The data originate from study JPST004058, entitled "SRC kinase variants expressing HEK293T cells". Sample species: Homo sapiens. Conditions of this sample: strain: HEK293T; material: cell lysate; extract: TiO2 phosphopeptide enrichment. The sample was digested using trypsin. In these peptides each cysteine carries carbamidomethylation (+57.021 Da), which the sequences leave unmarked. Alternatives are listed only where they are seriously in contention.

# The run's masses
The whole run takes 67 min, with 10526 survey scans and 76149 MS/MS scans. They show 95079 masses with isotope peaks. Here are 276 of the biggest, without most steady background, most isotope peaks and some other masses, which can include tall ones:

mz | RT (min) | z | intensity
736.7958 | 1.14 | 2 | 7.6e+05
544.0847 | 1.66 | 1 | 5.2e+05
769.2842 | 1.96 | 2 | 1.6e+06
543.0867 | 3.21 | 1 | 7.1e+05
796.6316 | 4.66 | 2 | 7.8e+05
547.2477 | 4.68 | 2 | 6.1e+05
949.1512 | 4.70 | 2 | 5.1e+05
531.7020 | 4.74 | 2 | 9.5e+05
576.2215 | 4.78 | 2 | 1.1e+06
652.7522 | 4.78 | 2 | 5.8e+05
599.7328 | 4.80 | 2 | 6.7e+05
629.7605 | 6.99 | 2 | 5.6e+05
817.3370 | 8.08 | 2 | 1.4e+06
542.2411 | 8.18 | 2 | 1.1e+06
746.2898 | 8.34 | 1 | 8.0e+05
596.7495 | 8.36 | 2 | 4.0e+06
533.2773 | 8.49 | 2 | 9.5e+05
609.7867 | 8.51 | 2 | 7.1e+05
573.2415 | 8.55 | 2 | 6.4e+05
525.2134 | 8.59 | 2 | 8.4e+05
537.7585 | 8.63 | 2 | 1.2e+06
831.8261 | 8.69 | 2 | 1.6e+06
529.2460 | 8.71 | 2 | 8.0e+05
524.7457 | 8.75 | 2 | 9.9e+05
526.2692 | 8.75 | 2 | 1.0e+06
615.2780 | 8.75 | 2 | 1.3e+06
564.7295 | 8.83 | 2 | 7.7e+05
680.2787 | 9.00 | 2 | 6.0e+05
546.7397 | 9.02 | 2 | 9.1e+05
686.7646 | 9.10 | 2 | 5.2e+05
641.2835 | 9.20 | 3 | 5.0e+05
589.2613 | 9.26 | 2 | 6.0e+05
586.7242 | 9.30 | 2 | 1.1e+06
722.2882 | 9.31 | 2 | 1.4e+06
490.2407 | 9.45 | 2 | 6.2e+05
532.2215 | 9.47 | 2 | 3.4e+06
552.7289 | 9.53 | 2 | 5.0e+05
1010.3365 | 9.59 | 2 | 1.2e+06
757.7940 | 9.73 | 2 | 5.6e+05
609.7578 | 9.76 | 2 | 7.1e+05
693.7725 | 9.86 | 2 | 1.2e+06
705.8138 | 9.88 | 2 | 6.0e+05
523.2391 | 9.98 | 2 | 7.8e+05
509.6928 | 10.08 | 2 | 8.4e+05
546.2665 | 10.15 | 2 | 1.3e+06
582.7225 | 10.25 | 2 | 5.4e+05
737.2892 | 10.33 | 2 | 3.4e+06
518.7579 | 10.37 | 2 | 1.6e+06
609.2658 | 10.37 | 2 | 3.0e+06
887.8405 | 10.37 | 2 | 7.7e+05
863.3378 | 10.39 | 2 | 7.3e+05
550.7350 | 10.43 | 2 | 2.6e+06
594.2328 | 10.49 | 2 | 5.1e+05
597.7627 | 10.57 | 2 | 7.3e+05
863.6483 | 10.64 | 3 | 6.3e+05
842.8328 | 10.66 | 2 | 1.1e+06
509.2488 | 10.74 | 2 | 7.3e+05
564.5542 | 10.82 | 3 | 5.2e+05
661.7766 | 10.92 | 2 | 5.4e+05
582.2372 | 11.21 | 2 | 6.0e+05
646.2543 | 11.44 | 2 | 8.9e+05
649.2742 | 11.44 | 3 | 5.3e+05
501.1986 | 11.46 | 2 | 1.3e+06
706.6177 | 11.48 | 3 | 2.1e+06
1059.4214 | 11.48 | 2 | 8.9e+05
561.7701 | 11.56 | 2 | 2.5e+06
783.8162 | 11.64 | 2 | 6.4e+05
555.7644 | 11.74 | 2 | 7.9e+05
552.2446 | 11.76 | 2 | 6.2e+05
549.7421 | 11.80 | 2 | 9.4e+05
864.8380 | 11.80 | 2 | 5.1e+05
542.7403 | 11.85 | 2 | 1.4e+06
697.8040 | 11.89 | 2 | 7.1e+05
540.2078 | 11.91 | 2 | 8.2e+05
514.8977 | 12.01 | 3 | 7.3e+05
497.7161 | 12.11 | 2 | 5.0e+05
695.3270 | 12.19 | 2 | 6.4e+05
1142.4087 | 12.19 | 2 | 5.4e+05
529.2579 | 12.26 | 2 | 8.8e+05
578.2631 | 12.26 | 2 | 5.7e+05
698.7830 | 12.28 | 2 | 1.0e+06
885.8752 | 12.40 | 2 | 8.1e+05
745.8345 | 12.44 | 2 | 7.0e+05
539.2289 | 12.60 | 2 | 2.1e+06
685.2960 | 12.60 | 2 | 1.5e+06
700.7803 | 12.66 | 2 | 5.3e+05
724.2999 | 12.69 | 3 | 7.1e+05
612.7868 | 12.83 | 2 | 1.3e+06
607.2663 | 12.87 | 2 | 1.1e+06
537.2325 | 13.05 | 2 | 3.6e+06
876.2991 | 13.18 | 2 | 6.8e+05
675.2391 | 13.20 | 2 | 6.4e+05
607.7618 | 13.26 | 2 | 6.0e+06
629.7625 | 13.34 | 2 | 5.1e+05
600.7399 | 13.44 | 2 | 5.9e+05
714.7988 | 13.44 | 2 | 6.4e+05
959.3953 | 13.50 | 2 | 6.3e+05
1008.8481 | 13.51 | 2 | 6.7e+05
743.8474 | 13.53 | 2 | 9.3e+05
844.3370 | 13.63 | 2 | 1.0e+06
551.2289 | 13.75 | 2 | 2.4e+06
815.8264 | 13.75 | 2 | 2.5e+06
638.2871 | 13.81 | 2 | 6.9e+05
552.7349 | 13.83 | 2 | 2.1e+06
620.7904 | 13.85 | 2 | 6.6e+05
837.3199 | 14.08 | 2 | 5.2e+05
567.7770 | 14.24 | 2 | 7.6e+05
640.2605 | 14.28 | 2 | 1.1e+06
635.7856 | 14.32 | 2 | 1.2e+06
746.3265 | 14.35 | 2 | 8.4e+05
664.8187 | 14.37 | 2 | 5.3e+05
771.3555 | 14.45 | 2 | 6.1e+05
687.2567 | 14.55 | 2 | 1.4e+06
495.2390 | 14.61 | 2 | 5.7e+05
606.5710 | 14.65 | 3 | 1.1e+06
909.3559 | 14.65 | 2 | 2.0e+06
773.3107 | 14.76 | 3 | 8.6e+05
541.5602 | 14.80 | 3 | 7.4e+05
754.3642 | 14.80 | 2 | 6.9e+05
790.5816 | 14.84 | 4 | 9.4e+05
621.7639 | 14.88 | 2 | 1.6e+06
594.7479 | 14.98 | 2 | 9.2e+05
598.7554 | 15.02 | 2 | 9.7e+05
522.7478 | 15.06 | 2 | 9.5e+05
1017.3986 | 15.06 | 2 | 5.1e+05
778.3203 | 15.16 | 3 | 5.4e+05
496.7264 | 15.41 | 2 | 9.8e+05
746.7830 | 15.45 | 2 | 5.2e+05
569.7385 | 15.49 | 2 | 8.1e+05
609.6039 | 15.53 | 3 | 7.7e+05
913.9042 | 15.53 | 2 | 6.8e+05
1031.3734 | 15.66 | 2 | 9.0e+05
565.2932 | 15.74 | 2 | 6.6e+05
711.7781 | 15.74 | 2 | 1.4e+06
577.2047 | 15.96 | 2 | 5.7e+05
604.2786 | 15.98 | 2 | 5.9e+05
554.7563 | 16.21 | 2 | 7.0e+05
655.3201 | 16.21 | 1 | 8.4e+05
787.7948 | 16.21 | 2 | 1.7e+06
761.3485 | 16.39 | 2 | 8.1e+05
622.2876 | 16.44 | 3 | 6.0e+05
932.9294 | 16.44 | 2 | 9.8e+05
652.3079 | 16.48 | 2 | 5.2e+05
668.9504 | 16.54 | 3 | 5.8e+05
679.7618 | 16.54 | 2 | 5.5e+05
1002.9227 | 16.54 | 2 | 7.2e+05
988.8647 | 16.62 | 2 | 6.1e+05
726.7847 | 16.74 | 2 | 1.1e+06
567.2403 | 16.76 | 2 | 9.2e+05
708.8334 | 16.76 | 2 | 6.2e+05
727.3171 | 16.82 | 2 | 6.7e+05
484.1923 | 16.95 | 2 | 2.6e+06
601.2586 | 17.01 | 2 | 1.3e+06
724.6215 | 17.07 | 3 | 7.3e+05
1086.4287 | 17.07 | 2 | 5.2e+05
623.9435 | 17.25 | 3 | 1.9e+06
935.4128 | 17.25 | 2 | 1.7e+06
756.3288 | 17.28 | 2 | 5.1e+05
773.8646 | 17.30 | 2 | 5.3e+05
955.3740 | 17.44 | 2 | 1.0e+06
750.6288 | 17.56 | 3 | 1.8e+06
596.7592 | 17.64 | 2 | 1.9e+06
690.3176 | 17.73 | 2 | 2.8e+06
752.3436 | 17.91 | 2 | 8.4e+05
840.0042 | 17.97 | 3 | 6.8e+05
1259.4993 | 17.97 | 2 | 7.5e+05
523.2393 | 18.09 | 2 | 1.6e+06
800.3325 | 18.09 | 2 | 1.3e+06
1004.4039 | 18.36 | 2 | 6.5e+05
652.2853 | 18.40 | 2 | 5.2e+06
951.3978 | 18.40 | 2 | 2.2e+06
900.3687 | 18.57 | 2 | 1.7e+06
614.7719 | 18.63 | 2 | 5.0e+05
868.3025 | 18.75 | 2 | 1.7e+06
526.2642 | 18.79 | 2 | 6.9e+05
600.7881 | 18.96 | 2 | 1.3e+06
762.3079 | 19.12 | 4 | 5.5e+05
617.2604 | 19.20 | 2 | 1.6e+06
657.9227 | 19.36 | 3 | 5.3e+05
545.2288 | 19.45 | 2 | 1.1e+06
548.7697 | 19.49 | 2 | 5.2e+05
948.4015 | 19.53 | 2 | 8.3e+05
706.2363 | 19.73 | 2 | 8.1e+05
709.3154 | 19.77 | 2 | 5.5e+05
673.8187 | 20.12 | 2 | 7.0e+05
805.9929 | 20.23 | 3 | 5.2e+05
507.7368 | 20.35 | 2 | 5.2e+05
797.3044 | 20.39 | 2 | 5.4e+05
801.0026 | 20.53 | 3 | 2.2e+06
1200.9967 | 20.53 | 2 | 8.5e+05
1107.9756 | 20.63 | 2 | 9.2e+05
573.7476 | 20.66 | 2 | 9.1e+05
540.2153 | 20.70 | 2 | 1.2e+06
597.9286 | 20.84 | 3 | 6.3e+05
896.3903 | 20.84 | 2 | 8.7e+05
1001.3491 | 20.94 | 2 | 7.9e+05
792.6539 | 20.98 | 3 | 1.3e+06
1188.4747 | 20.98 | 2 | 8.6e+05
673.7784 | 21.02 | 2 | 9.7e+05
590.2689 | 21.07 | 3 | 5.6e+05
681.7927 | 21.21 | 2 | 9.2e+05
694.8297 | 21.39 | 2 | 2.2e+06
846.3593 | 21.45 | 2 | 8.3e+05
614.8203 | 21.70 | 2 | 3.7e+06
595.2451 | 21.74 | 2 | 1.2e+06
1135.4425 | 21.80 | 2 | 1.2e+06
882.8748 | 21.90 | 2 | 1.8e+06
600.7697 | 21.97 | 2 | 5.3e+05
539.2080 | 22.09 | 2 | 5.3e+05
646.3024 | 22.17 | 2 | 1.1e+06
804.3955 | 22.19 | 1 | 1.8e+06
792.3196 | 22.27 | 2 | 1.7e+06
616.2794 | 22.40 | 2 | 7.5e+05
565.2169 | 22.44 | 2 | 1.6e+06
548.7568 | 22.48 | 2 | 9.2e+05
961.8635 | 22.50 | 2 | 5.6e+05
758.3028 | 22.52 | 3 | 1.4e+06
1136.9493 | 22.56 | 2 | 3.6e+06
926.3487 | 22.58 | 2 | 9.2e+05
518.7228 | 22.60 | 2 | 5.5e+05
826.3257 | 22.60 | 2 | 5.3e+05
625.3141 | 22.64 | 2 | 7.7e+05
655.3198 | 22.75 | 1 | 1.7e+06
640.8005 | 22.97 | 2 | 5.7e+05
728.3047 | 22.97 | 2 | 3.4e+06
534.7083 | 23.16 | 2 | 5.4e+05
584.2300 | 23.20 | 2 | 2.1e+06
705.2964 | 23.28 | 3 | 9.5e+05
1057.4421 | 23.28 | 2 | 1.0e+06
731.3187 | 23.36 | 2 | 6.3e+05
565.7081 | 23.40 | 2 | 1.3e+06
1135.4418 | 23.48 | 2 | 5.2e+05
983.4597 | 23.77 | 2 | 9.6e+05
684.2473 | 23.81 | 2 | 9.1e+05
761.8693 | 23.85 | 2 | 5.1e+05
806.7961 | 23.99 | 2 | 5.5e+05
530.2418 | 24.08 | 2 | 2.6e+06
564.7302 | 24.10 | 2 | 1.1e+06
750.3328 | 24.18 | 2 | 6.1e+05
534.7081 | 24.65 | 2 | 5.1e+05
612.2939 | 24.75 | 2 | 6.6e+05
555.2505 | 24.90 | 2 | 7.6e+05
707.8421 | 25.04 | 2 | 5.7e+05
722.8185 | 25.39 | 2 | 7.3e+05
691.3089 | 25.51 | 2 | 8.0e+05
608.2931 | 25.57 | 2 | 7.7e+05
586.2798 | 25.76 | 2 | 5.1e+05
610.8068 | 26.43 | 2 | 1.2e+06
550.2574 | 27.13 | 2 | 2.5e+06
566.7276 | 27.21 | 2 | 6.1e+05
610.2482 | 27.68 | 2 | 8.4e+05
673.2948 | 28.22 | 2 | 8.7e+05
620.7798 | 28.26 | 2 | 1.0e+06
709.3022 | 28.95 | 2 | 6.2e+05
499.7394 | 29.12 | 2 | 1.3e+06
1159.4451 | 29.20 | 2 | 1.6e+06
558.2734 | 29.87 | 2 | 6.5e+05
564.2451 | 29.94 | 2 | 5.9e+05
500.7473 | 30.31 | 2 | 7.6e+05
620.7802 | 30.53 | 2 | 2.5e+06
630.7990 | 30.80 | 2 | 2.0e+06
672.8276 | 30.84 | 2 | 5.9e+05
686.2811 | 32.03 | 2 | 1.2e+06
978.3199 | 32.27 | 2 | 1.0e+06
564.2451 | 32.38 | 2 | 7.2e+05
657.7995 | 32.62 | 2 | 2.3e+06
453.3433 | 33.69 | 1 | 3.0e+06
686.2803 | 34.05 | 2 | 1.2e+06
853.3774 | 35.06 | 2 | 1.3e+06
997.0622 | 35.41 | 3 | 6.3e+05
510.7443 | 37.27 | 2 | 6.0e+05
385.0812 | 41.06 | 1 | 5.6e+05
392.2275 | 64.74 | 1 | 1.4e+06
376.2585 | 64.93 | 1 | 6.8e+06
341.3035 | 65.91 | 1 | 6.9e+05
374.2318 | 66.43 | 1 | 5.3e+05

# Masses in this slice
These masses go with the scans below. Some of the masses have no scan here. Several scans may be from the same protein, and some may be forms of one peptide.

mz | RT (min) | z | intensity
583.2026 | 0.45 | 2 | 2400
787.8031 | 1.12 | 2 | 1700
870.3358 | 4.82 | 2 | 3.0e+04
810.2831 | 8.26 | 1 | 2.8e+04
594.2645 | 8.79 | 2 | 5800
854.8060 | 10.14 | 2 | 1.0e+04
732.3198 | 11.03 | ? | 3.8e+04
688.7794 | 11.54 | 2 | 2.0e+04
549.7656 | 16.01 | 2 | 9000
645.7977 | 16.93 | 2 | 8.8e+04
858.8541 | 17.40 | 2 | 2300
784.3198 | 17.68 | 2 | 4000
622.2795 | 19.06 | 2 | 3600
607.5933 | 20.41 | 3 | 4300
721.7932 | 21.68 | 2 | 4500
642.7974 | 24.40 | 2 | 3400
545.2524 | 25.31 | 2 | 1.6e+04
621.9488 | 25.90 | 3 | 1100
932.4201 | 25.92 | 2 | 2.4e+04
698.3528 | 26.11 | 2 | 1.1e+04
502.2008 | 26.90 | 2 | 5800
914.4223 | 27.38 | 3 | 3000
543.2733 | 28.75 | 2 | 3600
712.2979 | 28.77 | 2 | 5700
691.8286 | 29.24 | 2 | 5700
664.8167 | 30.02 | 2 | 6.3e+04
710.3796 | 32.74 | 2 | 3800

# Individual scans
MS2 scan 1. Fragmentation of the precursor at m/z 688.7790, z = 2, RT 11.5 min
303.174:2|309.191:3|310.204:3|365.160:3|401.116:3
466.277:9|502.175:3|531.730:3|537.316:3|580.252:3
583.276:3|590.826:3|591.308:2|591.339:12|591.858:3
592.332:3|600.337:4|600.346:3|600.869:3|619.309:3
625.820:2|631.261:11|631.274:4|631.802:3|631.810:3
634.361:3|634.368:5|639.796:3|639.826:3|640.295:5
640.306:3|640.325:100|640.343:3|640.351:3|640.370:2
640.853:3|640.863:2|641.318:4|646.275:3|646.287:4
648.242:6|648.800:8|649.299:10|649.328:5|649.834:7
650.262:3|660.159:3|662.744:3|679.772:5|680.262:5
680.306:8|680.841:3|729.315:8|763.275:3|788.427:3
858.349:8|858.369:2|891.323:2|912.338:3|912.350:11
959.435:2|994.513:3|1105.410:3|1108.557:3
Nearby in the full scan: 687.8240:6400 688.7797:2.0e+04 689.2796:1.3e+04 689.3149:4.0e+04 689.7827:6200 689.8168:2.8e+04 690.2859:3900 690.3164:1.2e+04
Assignment: DRDVQDETY[Phospho]R
Assignment confidence: very likely
Fragment matches:
b6(2+) 365.160
y2-17 401.116
y3-17 502.175
y9(2+) 631.261
precursor-98(2+) 639.796
y4 648.242
precursor-18(2+) 679.772
precursor-17(2+) 680.262
b6 729.315
y5 763.275
b7 858.349
y6 891.323
y8 1105.410

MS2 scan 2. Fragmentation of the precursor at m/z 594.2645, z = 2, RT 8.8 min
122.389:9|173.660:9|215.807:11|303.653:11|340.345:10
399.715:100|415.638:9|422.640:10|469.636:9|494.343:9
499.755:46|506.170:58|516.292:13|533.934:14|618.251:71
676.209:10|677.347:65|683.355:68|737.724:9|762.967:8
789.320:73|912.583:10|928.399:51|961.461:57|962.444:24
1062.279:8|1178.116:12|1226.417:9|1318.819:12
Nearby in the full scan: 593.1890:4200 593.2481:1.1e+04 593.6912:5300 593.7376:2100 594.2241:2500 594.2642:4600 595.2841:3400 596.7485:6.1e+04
Assignment: RNQGNLY[Phospho]DK
Assignment confidence: very likely
Fragment matches:
y4 618.251
b6 683.355
y6 789.320

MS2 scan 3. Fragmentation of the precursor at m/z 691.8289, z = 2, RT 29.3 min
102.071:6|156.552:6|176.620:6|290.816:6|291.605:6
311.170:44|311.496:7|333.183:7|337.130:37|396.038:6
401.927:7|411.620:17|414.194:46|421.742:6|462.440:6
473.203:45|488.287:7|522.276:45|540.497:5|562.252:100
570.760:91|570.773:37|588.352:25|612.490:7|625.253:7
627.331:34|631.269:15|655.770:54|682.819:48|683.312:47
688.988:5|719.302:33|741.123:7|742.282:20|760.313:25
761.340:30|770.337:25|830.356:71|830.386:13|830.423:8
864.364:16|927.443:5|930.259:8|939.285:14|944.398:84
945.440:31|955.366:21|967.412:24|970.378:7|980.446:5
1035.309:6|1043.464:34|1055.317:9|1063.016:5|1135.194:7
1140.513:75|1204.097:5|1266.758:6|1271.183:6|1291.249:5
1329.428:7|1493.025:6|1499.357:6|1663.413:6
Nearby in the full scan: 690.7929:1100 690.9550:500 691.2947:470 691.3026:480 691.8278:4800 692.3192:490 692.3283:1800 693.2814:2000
Assignment: ELPVNAQNY[Phospho]VR
Assignment confidence: near certain
Fragment matches:
internal PVN 311.170
y9-17(2+) 562.252
y9(2+) 570.760
y4 631.269
precursor-18(2+) 682.819
precursor-17(2+) 683.312
y5-17 742.282
y6 830.356
y7 944.398
y8 1043.464
y9 1140.513

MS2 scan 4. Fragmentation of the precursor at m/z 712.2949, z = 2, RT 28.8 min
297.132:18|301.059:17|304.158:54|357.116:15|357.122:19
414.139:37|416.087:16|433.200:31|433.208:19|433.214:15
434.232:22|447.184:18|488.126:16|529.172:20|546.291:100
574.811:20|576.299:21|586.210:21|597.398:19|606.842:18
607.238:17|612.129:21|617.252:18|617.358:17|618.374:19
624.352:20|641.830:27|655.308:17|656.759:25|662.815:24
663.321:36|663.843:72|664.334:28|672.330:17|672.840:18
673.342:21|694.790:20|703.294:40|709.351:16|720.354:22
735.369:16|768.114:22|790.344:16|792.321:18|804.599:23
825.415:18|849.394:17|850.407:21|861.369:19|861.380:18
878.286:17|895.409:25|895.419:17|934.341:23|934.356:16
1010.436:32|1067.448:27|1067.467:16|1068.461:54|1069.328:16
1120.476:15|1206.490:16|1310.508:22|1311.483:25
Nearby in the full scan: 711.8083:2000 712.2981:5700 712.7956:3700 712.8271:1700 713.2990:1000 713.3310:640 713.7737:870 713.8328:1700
Assignment: LY[Phospho]GDADYLEER
Assignment confidence: near certain
Fragment matches:
y2 304.158
b2 357.122
b3 414.139
internal Y[Phospho]GD 416.087
y3 433.208
b4 529.172
y4 546.291
precursor-18(2+) 703.294
y5 709.351
b7 878.286
y7 895.419
y8 1010.436
y9 1067.467
y10 1310.508

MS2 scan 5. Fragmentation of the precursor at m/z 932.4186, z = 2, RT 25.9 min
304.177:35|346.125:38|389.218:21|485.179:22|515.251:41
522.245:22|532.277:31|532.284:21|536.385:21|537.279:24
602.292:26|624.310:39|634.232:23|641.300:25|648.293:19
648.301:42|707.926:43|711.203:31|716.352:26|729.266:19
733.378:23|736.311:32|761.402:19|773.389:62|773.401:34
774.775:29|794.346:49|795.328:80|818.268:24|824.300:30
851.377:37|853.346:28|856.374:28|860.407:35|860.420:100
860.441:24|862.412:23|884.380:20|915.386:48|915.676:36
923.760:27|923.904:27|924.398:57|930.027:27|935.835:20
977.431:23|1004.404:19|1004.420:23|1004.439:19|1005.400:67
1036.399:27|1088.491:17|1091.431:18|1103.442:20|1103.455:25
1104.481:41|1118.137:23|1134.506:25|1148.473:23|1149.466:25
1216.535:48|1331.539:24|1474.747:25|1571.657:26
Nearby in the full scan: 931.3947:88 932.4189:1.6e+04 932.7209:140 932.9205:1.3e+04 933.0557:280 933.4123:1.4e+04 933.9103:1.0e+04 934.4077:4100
Assignment: YLNEQLY[Phospho]SGPSSAAQR
Assignment confidence: very likely
Fragment matches:
internal QLY[Phospho] 485.179
y5-17 515.251
y5 532.284
y6-17 602.292
b5 648.301
y8 773.389
y14(2+) 794.346
y9 860.420
precursor-17(2+) 923.904
precursor-17(2+) isotope 924.398
b7 1004.420
b8 1091.431
y10 1103.455
b9 1148.473
b9 isotope 1149.466
y11 1216.535

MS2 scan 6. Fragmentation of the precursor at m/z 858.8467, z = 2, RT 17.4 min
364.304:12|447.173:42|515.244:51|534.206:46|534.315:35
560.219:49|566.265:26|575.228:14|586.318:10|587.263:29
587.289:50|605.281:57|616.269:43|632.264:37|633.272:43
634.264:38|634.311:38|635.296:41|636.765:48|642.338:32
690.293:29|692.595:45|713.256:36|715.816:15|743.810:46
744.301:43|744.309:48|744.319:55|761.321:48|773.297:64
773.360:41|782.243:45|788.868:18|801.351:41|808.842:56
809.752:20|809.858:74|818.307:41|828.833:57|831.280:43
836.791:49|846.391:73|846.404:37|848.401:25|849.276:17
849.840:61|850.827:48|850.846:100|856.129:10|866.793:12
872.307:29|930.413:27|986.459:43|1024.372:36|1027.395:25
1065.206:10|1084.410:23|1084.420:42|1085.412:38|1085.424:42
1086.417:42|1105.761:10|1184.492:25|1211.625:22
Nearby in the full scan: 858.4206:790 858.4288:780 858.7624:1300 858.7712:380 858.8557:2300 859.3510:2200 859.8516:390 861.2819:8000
Assignment: TETDSVGT[Phospho]PQSNGGMR
Assignment confidence: very likely
Fragment matches:
b4 447.173
b5 534.206
a6 605.281
b6 633.272
b7 690.293
y14(2+) 743.810
y14(2+) isotope 744.309
precursor-98(2+) 809.858
y8 846.391
precursor-18(2+) 849.840
y10-98 986.459
y9 1027.395
y10 1084.420
y10 isotope 1085.424

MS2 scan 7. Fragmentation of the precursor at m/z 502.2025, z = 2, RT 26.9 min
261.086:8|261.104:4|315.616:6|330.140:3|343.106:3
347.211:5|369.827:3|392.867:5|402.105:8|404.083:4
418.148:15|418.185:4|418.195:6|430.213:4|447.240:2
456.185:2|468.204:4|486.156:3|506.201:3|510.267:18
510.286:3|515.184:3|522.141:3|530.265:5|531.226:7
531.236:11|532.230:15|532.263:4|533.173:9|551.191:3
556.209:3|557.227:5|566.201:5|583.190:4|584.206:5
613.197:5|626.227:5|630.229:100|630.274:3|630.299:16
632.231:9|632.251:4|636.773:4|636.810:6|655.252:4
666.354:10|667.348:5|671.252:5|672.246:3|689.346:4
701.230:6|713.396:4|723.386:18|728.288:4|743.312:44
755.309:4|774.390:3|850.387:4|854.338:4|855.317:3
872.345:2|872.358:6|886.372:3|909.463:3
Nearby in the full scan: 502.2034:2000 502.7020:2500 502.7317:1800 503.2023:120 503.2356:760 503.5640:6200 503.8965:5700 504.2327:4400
Assignment: MELPDY[Phospho]R
Assignment confidence: near certain
Fragment matches:
b2 261.086
y4(2+) 315.616
y2 418.148
y3 533.173
y4-17 613.197
y4 630.229
y5 743.312
y6-18 854.338
y6-17 855.317
y6 872.358

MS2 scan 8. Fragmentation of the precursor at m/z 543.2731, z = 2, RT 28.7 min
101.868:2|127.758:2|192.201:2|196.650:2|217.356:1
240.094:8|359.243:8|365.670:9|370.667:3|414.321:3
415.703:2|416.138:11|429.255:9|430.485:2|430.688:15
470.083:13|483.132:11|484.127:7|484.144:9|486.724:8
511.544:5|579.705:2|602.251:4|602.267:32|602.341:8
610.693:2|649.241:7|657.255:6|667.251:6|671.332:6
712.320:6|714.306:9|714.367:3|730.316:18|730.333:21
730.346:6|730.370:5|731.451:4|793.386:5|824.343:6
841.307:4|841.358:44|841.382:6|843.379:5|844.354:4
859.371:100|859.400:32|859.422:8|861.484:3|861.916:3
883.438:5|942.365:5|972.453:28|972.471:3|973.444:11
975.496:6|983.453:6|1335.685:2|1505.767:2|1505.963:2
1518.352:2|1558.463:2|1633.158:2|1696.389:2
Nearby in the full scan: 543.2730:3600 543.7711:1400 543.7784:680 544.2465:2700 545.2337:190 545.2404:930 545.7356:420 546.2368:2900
Assignment: LIEQY[Phospho]ALR
Assignment confidence: near certain
Fragment matches:
y3 359.243
y5(2+) 365.670
y7(2+) 486.724
y4 602.267
y5 730.333
y6-18 841.358
y6 859.371
y7 972.453

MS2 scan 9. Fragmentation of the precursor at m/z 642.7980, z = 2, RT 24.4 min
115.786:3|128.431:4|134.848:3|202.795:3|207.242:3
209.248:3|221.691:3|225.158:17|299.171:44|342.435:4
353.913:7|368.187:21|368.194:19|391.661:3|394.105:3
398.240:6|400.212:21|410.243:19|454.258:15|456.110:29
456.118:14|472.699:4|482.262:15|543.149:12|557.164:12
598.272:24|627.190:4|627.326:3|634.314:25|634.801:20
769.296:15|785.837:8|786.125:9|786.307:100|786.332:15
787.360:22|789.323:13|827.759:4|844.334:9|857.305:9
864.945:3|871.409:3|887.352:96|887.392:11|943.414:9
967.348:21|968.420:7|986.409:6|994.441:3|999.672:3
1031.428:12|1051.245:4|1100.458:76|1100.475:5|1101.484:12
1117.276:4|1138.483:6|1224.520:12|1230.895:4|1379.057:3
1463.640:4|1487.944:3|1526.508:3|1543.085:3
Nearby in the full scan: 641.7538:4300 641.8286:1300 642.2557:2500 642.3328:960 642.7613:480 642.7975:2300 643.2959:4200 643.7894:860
Assignment: ALNVTPDY[Phospho]SPK
Assignment confidence: near certain
Fragment matches:
b3 299.171
b4 398.240
internal PDY[Phospho] 456.118
b5-17 482.262
internal PDY[Phospho]S 543.149
internal TPDY[Phospho] 557.164
y10-18(2+) 598.272
y6 786.307
y7 887.352
y8-18 968.420
y9 1100.458
b10 1138.483

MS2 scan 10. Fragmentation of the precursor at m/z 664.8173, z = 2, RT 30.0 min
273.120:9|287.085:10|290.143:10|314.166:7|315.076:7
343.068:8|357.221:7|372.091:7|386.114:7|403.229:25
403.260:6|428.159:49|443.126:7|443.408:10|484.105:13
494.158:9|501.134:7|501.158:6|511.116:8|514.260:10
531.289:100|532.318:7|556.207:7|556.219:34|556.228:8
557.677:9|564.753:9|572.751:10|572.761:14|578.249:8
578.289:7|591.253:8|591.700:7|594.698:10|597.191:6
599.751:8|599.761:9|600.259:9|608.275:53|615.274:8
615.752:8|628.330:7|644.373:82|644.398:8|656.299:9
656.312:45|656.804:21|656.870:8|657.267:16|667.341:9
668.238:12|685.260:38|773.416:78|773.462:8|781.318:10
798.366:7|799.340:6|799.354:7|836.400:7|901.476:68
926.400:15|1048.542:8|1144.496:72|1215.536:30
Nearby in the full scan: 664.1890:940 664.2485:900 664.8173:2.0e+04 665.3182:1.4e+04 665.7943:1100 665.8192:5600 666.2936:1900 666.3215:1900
Assignment: LAY[Phospho]QELQIDR
Assignment confidence: near certain
Fragment matches:
y2-17 273.120
y2 290.143
internal AY[Phospho] 315.076
y3 403.229
b3 428.159
y4-17 514.260
y4 531.289
b4 556.219
y8(2+) 572.751
y9-17(2+) 599.761
y9-17(2+) isotope 600.259
y9(2+) 608.275
y5 644.373
precursor-17(2+) 656.299
a5 657.267
b5-17 668.238
b5 685.260
y6 773.416
b6-17 781.318
y7 901.476
b7 926.400
y8 1144.496
y9 1215.536

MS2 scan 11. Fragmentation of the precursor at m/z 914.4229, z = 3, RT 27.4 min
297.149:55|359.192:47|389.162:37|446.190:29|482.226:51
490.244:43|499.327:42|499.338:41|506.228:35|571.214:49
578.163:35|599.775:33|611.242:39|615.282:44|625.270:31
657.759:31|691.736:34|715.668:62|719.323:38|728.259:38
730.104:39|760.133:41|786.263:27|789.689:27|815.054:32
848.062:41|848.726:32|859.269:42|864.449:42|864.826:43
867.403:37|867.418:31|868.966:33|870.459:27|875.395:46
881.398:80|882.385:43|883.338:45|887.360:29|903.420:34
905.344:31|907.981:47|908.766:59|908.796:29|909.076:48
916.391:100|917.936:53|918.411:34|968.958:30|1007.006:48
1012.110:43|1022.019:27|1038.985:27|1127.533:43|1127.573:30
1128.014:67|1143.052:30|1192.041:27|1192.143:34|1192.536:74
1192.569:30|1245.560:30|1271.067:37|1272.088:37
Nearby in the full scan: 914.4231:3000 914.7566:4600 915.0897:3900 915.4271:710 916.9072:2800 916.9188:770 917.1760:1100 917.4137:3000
Assignment: VTGTEGSSSTLVDYTSTSSTGGS[Phospho]PVRK
Assignment confidence: long shot
Alternative assignments: VTGTEGSSSTLVDYTSTSS[Phospho]TGGSPVRK (long shot)
Fragment matches (best match):
b4 359.192
y4 499.338
b8 719.323
y26(3+) 881.398
y17(2+) 917.936
y22(2+) 1127.533
y23-98(2+) 1143.052
y23(2+) 1192.041
y23(2+) isotope 1192.536
y25(2+) 1271.067

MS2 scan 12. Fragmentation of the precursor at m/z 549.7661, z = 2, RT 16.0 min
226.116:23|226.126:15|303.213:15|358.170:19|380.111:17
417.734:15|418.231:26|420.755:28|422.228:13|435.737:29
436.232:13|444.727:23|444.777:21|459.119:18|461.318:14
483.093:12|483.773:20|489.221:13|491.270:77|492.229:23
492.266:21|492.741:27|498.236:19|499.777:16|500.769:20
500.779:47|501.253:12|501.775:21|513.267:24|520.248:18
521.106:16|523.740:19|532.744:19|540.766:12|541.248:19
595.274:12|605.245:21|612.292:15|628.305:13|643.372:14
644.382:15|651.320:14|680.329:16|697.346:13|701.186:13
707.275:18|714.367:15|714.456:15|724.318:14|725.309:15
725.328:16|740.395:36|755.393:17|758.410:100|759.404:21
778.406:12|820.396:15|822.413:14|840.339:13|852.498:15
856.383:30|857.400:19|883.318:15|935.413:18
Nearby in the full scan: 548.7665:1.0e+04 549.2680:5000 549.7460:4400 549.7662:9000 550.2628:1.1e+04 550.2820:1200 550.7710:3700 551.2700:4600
Assignment: NKDSNS[Phospho]IIK
Assignment confidence: long shot
Alternative assignments: NKDS[Phospho]NSIIK (long shot)
Fragment matches (best match):
b2-17 226.116
b3 358.170
y8(2+) 492.741
precursor-98(2+) 500.779
precursor-18(2+) 540.766
precursor-17(2+) 541.248
y6-98 643.372
y6-17 724.318
y7-98 758.410
y7 856.383

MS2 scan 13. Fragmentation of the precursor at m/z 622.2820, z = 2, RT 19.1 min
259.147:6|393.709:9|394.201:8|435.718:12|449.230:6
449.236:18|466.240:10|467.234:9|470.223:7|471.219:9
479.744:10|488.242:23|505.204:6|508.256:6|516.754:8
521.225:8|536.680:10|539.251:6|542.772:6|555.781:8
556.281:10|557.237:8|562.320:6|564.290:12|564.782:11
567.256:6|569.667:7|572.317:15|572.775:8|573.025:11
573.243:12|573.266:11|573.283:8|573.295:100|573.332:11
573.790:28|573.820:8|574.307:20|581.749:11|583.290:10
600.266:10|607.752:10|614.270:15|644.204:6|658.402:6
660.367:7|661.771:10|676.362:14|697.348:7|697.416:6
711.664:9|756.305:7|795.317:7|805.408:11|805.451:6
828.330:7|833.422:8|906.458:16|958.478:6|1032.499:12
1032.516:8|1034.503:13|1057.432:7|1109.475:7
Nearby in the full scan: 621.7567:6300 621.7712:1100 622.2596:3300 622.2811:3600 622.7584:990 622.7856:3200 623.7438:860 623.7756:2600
Assignment: IGS[Phospho]TENISNTK
Assignment confidence: very likely
Fragment matches:
y7-18(2+) 394.201
y4 449.236
b5-98 470.223
y9-98(2+) 488.242
y10-98(2+) 516.754
y10-17(2+) 557.237
y5 562.320
precursor-98(2+) 573.295
y6 676.362
b7-98 697.348
b7 795.317
y7 805.408
y8 906.458
y10-98 1032.499

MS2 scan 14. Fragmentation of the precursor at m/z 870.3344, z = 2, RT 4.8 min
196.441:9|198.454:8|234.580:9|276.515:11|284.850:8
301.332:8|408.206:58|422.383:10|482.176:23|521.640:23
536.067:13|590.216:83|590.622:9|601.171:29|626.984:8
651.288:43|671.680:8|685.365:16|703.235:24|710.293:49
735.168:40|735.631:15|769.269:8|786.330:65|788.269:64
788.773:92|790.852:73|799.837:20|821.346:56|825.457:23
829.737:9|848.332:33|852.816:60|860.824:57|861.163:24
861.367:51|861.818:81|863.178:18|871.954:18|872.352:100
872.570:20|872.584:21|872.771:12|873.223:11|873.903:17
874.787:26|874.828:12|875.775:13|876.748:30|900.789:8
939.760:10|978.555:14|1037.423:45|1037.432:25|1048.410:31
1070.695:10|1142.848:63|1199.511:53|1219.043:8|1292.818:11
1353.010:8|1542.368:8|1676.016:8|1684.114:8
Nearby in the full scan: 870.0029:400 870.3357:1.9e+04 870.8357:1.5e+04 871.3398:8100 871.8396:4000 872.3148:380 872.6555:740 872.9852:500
Assignment: KTDY[Phospho]DTREY[Phospho]SSSK
Assignment confidence: toss-up
Alternative assignments: KTDY[Phospho]DT[Phospho]REYSSSK (long shot); KT[Phospho]DYDTREY[Phospho]SSSK (long shot)
Fragment matches (best match):
y4 408.206
b5 703.235
b12-18(2+) 788.269
b12-17(2+) 788.773
precursor-98(2+) 821.346
precursor-17(2+) 861.818
y8 1037.432

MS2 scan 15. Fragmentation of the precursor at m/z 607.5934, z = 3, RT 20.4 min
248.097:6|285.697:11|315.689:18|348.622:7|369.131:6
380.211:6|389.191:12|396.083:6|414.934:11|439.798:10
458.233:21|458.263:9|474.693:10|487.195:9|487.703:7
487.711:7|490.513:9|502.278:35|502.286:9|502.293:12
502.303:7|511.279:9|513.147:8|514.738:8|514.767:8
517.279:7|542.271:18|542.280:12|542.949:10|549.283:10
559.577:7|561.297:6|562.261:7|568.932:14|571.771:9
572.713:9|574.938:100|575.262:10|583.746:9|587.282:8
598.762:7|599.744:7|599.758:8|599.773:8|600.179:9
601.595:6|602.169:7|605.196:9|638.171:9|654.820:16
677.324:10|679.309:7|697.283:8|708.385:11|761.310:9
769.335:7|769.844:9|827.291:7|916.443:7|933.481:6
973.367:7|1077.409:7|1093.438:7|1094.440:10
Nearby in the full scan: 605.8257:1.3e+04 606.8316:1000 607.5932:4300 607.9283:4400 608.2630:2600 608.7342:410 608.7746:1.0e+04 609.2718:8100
Assignment: GKNS[Phospho]IDAS[Phospho]EEKPVMR
Assignment confidence: very likely
Fragment matches:
y5(2+) 315.689
y6(2+) 380.211
y4 502.278
y9-98(2+) 514.767
precursor-98(3+) 574.938
precursor-18(3+) 601.595
y12(2+) 761.310
y13-98(2+) 769.335
b10-98 1093.438
b10-98 isotope 1094.440

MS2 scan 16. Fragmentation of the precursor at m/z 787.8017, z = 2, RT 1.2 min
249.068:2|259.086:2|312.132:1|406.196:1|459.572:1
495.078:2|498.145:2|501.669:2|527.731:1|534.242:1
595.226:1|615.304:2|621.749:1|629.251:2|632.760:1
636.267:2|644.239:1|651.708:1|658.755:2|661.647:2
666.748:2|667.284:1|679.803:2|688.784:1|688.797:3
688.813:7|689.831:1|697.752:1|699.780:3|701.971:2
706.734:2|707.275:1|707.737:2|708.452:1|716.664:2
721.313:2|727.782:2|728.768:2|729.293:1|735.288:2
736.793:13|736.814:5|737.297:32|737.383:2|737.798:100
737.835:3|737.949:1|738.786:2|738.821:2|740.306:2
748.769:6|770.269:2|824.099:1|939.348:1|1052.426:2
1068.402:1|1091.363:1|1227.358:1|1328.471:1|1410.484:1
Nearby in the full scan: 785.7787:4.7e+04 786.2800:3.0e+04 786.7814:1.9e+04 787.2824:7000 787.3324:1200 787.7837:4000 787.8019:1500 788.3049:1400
Assignment: SHSSSASSAESQDS[Phospho]K
Assignment confidence: long shot
Alternative assignments: SHSSSASSAES[Phospho]QDSK (long shot); SHSSSASS[Phospho]AESQDSK (long shot); SHSSS[Phospho]ASSAESQDSK (long shot)
Fragment matches (best match):
b3 312.132
y5 644.239
y13-18(2+) 666.748
y14-18(2+) 735.288
precursor-98(2+) 738.821
b14-18 1410.484

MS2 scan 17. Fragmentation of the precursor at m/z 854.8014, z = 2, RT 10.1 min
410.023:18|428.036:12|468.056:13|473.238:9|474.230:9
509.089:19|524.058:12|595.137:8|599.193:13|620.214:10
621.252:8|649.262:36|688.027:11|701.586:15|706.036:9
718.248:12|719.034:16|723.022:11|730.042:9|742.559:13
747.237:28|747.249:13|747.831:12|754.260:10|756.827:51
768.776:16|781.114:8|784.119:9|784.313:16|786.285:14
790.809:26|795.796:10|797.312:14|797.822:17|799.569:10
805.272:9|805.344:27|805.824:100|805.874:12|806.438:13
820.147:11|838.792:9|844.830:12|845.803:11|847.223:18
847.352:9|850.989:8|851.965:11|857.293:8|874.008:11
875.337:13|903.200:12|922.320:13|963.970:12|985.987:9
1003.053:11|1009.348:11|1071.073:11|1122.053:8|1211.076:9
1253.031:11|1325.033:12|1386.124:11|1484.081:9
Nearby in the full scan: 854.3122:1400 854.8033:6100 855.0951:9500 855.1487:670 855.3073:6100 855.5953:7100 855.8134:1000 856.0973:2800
Assignment: SKPSS[Phospho]S[Phospho]EEDEGPGDK
Assignment confidence: long shot
Alternative assignments: SKPS[Phospho]SS[Phospho]EEDEGPGDK (long shot); SKPS[Phospho]S[Phospho]SEEDEGPGDK (long shot); S[Phospho]KPSSS[Phospho]EEDEGPGDK (long shot)
Fragment matches (best match):
y5 473.238
y13(2+) 747.237
precursor-98(2+) 805.824
precursor-18(2+) 845.803
b9-98 1009.348

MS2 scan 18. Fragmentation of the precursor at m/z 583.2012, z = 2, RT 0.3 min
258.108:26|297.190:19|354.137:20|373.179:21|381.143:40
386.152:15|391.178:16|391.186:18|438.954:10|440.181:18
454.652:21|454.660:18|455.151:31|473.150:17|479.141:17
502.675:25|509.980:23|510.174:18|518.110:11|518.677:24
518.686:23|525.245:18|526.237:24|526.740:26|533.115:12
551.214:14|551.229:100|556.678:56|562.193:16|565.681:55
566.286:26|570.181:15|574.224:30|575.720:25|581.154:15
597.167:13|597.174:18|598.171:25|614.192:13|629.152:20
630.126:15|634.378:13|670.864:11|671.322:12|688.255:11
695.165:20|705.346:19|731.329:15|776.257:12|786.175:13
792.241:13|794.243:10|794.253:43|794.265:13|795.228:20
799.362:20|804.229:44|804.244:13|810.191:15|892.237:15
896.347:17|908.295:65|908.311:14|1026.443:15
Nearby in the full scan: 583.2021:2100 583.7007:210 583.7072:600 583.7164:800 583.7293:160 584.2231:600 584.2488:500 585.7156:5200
Assignment: EQNY[Phospho]CESR
Assignment confidence: near certain
Fragment matches:
b2 258.108
b3-18 354.137
y3-18 373.179
y6(2+) 454.652
internal NY[Phospho]C 518.110
y7(2+) 518.677
y4 551.229
b4-18 597.174
y5 794.253
y6 908.295

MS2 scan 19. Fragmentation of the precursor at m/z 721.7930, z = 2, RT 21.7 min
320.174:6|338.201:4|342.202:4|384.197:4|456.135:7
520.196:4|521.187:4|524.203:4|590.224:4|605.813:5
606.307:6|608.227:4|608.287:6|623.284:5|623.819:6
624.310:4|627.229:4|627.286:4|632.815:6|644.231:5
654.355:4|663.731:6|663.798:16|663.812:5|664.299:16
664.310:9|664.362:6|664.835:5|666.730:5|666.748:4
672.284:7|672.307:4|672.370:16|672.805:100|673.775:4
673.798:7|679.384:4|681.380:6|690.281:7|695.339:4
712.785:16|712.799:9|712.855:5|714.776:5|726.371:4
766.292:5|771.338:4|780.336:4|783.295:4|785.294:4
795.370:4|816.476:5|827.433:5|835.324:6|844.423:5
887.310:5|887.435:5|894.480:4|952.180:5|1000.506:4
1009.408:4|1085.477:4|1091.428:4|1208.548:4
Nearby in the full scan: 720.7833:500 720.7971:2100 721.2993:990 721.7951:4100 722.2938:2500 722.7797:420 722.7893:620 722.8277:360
Assignment: EFRNPS[Phospho]IY[Phospho]EK
Assignment confidence: toss-up
Fragment matches:
y9-98(2+) 608.287
b5-17 627.286
precursor-98(2+) 672.805
precursor-18(2+) 712.785

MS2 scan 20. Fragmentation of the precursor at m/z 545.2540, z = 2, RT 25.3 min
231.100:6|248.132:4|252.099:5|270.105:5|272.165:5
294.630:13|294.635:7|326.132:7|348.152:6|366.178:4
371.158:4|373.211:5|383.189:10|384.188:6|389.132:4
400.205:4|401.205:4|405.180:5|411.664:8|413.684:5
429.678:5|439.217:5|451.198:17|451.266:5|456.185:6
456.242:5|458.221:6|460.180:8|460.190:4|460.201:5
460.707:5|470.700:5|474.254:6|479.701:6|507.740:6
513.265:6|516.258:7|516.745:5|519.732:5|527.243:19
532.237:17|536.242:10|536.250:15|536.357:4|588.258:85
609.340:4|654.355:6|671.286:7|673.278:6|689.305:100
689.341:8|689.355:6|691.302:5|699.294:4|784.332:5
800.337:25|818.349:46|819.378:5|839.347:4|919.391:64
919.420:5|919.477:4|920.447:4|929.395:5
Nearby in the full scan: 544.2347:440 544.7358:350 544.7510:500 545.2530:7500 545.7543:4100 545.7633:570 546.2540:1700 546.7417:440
Assignment: GLTETGLY[Phospho]R
Assignment confidence: near certain
Fragment matches:
internal TE 231.100
b3 272.165
y4(2+) 294.630
a4 373.211
b4 401.205
y7-18(2+) 451.198
y7(2+) 460.201
y7(2+) isotope 460.707
y8-18(2+) 507.740
y8(2+) 516.745
precursor-18(2+) 536.250
y4 588.258
b7-18 654.355
y5 689.305
y6-18 800.337
y6 818.349
y7 919.391

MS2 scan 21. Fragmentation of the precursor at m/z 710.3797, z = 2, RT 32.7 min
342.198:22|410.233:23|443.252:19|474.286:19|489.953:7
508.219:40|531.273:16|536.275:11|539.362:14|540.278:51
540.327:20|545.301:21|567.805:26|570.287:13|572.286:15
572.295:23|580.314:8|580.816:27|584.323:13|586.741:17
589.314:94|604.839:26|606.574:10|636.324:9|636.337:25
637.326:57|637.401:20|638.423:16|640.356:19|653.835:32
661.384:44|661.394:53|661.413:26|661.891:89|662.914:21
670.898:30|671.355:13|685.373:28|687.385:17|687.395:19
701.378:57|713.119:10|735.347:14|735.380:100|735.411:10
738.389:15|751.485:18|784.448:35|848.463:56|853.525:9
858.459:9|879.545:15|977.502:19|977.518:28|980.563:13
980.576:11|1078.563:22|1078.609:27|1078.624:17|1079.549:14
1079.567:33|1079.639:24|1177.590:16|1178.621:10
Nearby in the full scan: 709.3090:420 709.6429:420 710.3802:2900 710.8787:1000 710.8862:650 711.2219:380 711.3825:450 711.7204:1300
Assignment: LEVTEIVKPS[Phospho]PK
Assignment confidence: near certain
Fragment matches:
b3 342.198
y4-98 410.233
b4 443.252
y4 508.219
y9-17(2+) 531.273
y10-98(2+) 540.327
b5 572.295
y10-18(2+) 580.314
y10(2+) 589.314
y11-98(2+) 604.839
b11(2+) 637.326
y6-98 637.401
y11(2+) 653.835
precursor-98(2+) 661.394
b6 685.373
precursor-18(2+) 701.378
y6 735.380
b7 784.448
y7 848.463
y8-98 879.545
y8 977.502
y9-98 980.576
y9 1078.563
b10-98 1078.609
y10-98 1079.639

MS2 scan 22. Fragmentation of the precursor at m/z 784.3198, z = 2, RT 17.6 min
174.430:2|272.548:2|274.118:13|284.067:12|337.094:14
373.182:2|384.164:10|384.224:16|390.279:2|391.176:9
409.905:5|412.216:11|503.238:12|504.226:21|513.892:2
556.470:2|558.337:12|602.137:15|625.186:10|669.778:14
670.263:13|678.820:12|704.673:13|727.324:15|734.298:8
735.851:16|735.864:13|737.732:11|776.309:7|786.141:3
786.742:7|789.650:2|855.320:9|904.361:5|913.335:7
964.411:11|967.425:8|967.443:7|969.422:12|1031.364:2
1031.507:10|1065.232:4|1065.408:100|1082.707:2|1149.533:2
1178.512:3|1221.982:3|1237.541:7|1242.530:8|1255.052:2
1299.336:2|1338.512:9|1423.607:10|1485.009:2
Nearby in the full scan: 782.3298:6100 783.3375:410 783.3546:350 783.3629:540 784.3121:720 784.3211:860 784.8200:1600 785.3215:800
Assignment: TQCIPY[Phospho]S[Phospho]PKGEK
Assignment confidence: very likely
Fragment matches:
b4 503.238
y8-98 967.425
y8 1065.408
y9 1178.512
y10 1338.512

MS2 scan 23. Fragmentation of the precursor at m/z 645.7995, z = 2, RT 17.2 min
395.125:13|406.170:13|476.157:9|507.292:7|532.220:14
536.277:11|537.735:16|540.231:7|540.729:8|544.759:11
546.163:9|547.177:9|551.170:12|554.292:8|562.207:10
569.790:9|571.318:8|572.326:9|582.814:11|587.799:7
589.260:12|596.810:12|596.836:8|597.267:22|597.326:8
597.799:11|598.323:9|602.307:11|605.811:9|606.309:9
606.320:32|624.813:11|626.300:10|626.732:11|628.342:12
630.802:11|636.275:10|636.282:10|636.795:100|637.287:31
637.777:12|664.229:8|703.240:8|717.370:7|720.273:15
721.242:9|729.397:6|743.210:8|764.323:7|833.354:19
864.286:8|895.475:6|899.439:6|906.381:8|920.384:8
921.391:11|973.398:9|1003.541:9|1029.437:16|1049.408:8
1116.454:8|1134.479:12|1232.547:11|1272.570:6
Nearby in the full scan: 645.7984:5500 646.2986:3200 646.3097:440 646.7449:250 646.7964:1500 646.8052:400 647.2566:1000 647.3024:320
Assignment: RDVSLGTY[Phospho]GSR
Assignment confidence: near certain
Fragment matches:
b5-17 554.292
y4 562.207
b5 571.318
precursor-98(2+) 596.810
b6 628.342
precursor-18(2+) 636.795
precursor-17(2+) 637.287
y6-17 703.240
y6 720.273
b7 729.397
y7 833.354
y8 920.384
b9 1029.437
b10 1116.454
y10 1134.479

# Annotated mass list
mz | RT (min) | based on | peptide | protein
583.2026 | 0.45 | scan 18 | EQNY[Phospho]CESR | GET4
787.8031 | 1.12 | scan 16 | SHSSSASSAESQDS[Phospho]K (only a guess) | RBBP6, if the peptide is right
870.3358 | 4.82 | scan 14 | KTDY[Phospho]DTREY[Phospho]SSSK (only a guess) | RBBP6, if the peptide is right
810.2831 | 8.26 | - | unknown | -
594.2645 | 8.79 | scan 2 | RNQGNLY[Phospho]DK | STT3B
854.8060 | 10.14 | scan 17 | SKPSS[Phospho]S[Phospho]EEDEGPGDK (only a guess) | XPC, if the peptide is right
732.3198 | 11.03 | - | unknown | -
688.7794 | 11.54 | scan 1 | DRDVQDETY[Phospho]R | PUS1
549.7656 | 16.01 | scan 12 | NKDSNS[Phospho]IIK (only a guess) | HELLS, if the peptide is right
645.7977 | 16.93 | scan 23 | RDVSLGTY[Phospho]GSR | TNKS1BP1
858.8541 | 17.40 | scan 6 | TETDSVGT[Phospho]PQSNGGMR | RACGAP1
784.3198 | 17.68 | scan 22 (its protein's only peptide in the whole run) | TQCIPY[Phospho]S[Phospho]PKGEK | TAF1D (rests on one peptide)
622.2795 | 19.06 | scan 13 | IGS[Phospho]TENISNTK | RBBP6
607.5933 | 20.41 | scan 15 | GKNS[Phospho]IDAS[Phospho]EEKPVMR | HELLS
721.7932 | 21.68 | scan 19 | EFRNPS[Phospho]IY[Phospho]EK (uncertain) | SAP30BP, if the peptide is right
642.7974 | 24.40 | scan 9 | ALNVTPDY[Phospho]SPK | TTC5
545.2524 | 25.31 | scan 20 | GLTETGLY[Phospho]R | RACGAP1
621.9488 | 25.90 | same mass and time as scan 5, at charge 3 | YLNEQLY[Phospho]SGPSSAAQR | RRP8
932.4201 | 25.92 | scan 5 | YLNEQLY[Phospho]SGPSSAAQR | RRP8
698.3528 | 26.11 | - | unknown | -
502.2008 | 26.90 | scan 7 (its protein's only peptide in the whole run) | MELPDY[Phospho]R | NDUFB3 (rests on one peptide)
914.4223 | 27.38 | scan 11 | VTGTEGSSSTLVDYTSTSSTGGS[Phospho]PVRK (only a guess) | RBBP6, if the peptide is right
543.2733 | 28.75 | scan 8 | LIEQY[Phospho]ALR | TXLNG
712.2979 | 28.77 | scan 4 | LY[Phospho]GDADYLEER | CTPS1
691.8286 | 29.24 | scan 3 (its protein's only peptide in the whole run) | ELPVNAQNY[Phospho]VR | ADSS2 (rests on one peptide)
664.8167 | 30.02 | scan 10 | LAY[Phospho]QELQIDR | ARFGAP2
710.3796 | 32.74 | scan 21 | LEVTEIVKPS[Phospho]PK | RBBP6

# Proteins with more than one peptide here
- Scans 6 and 20: 2 peptides of Rac GTPase-activating protein 1 (RACGAP1, Q9H0H5). These scans cover residues 270-285 and 377-385 of its 632 residues.
- Scans 13 and 21: 2 peptides of E3 ubiquitin-protein ligase RBBP6 (RBBP6, Q7Z6E9). These scans cover residues 1170-1181 and 1219-1229 of its 1792 residues. Scans 11, 14 and 16 may belong here too.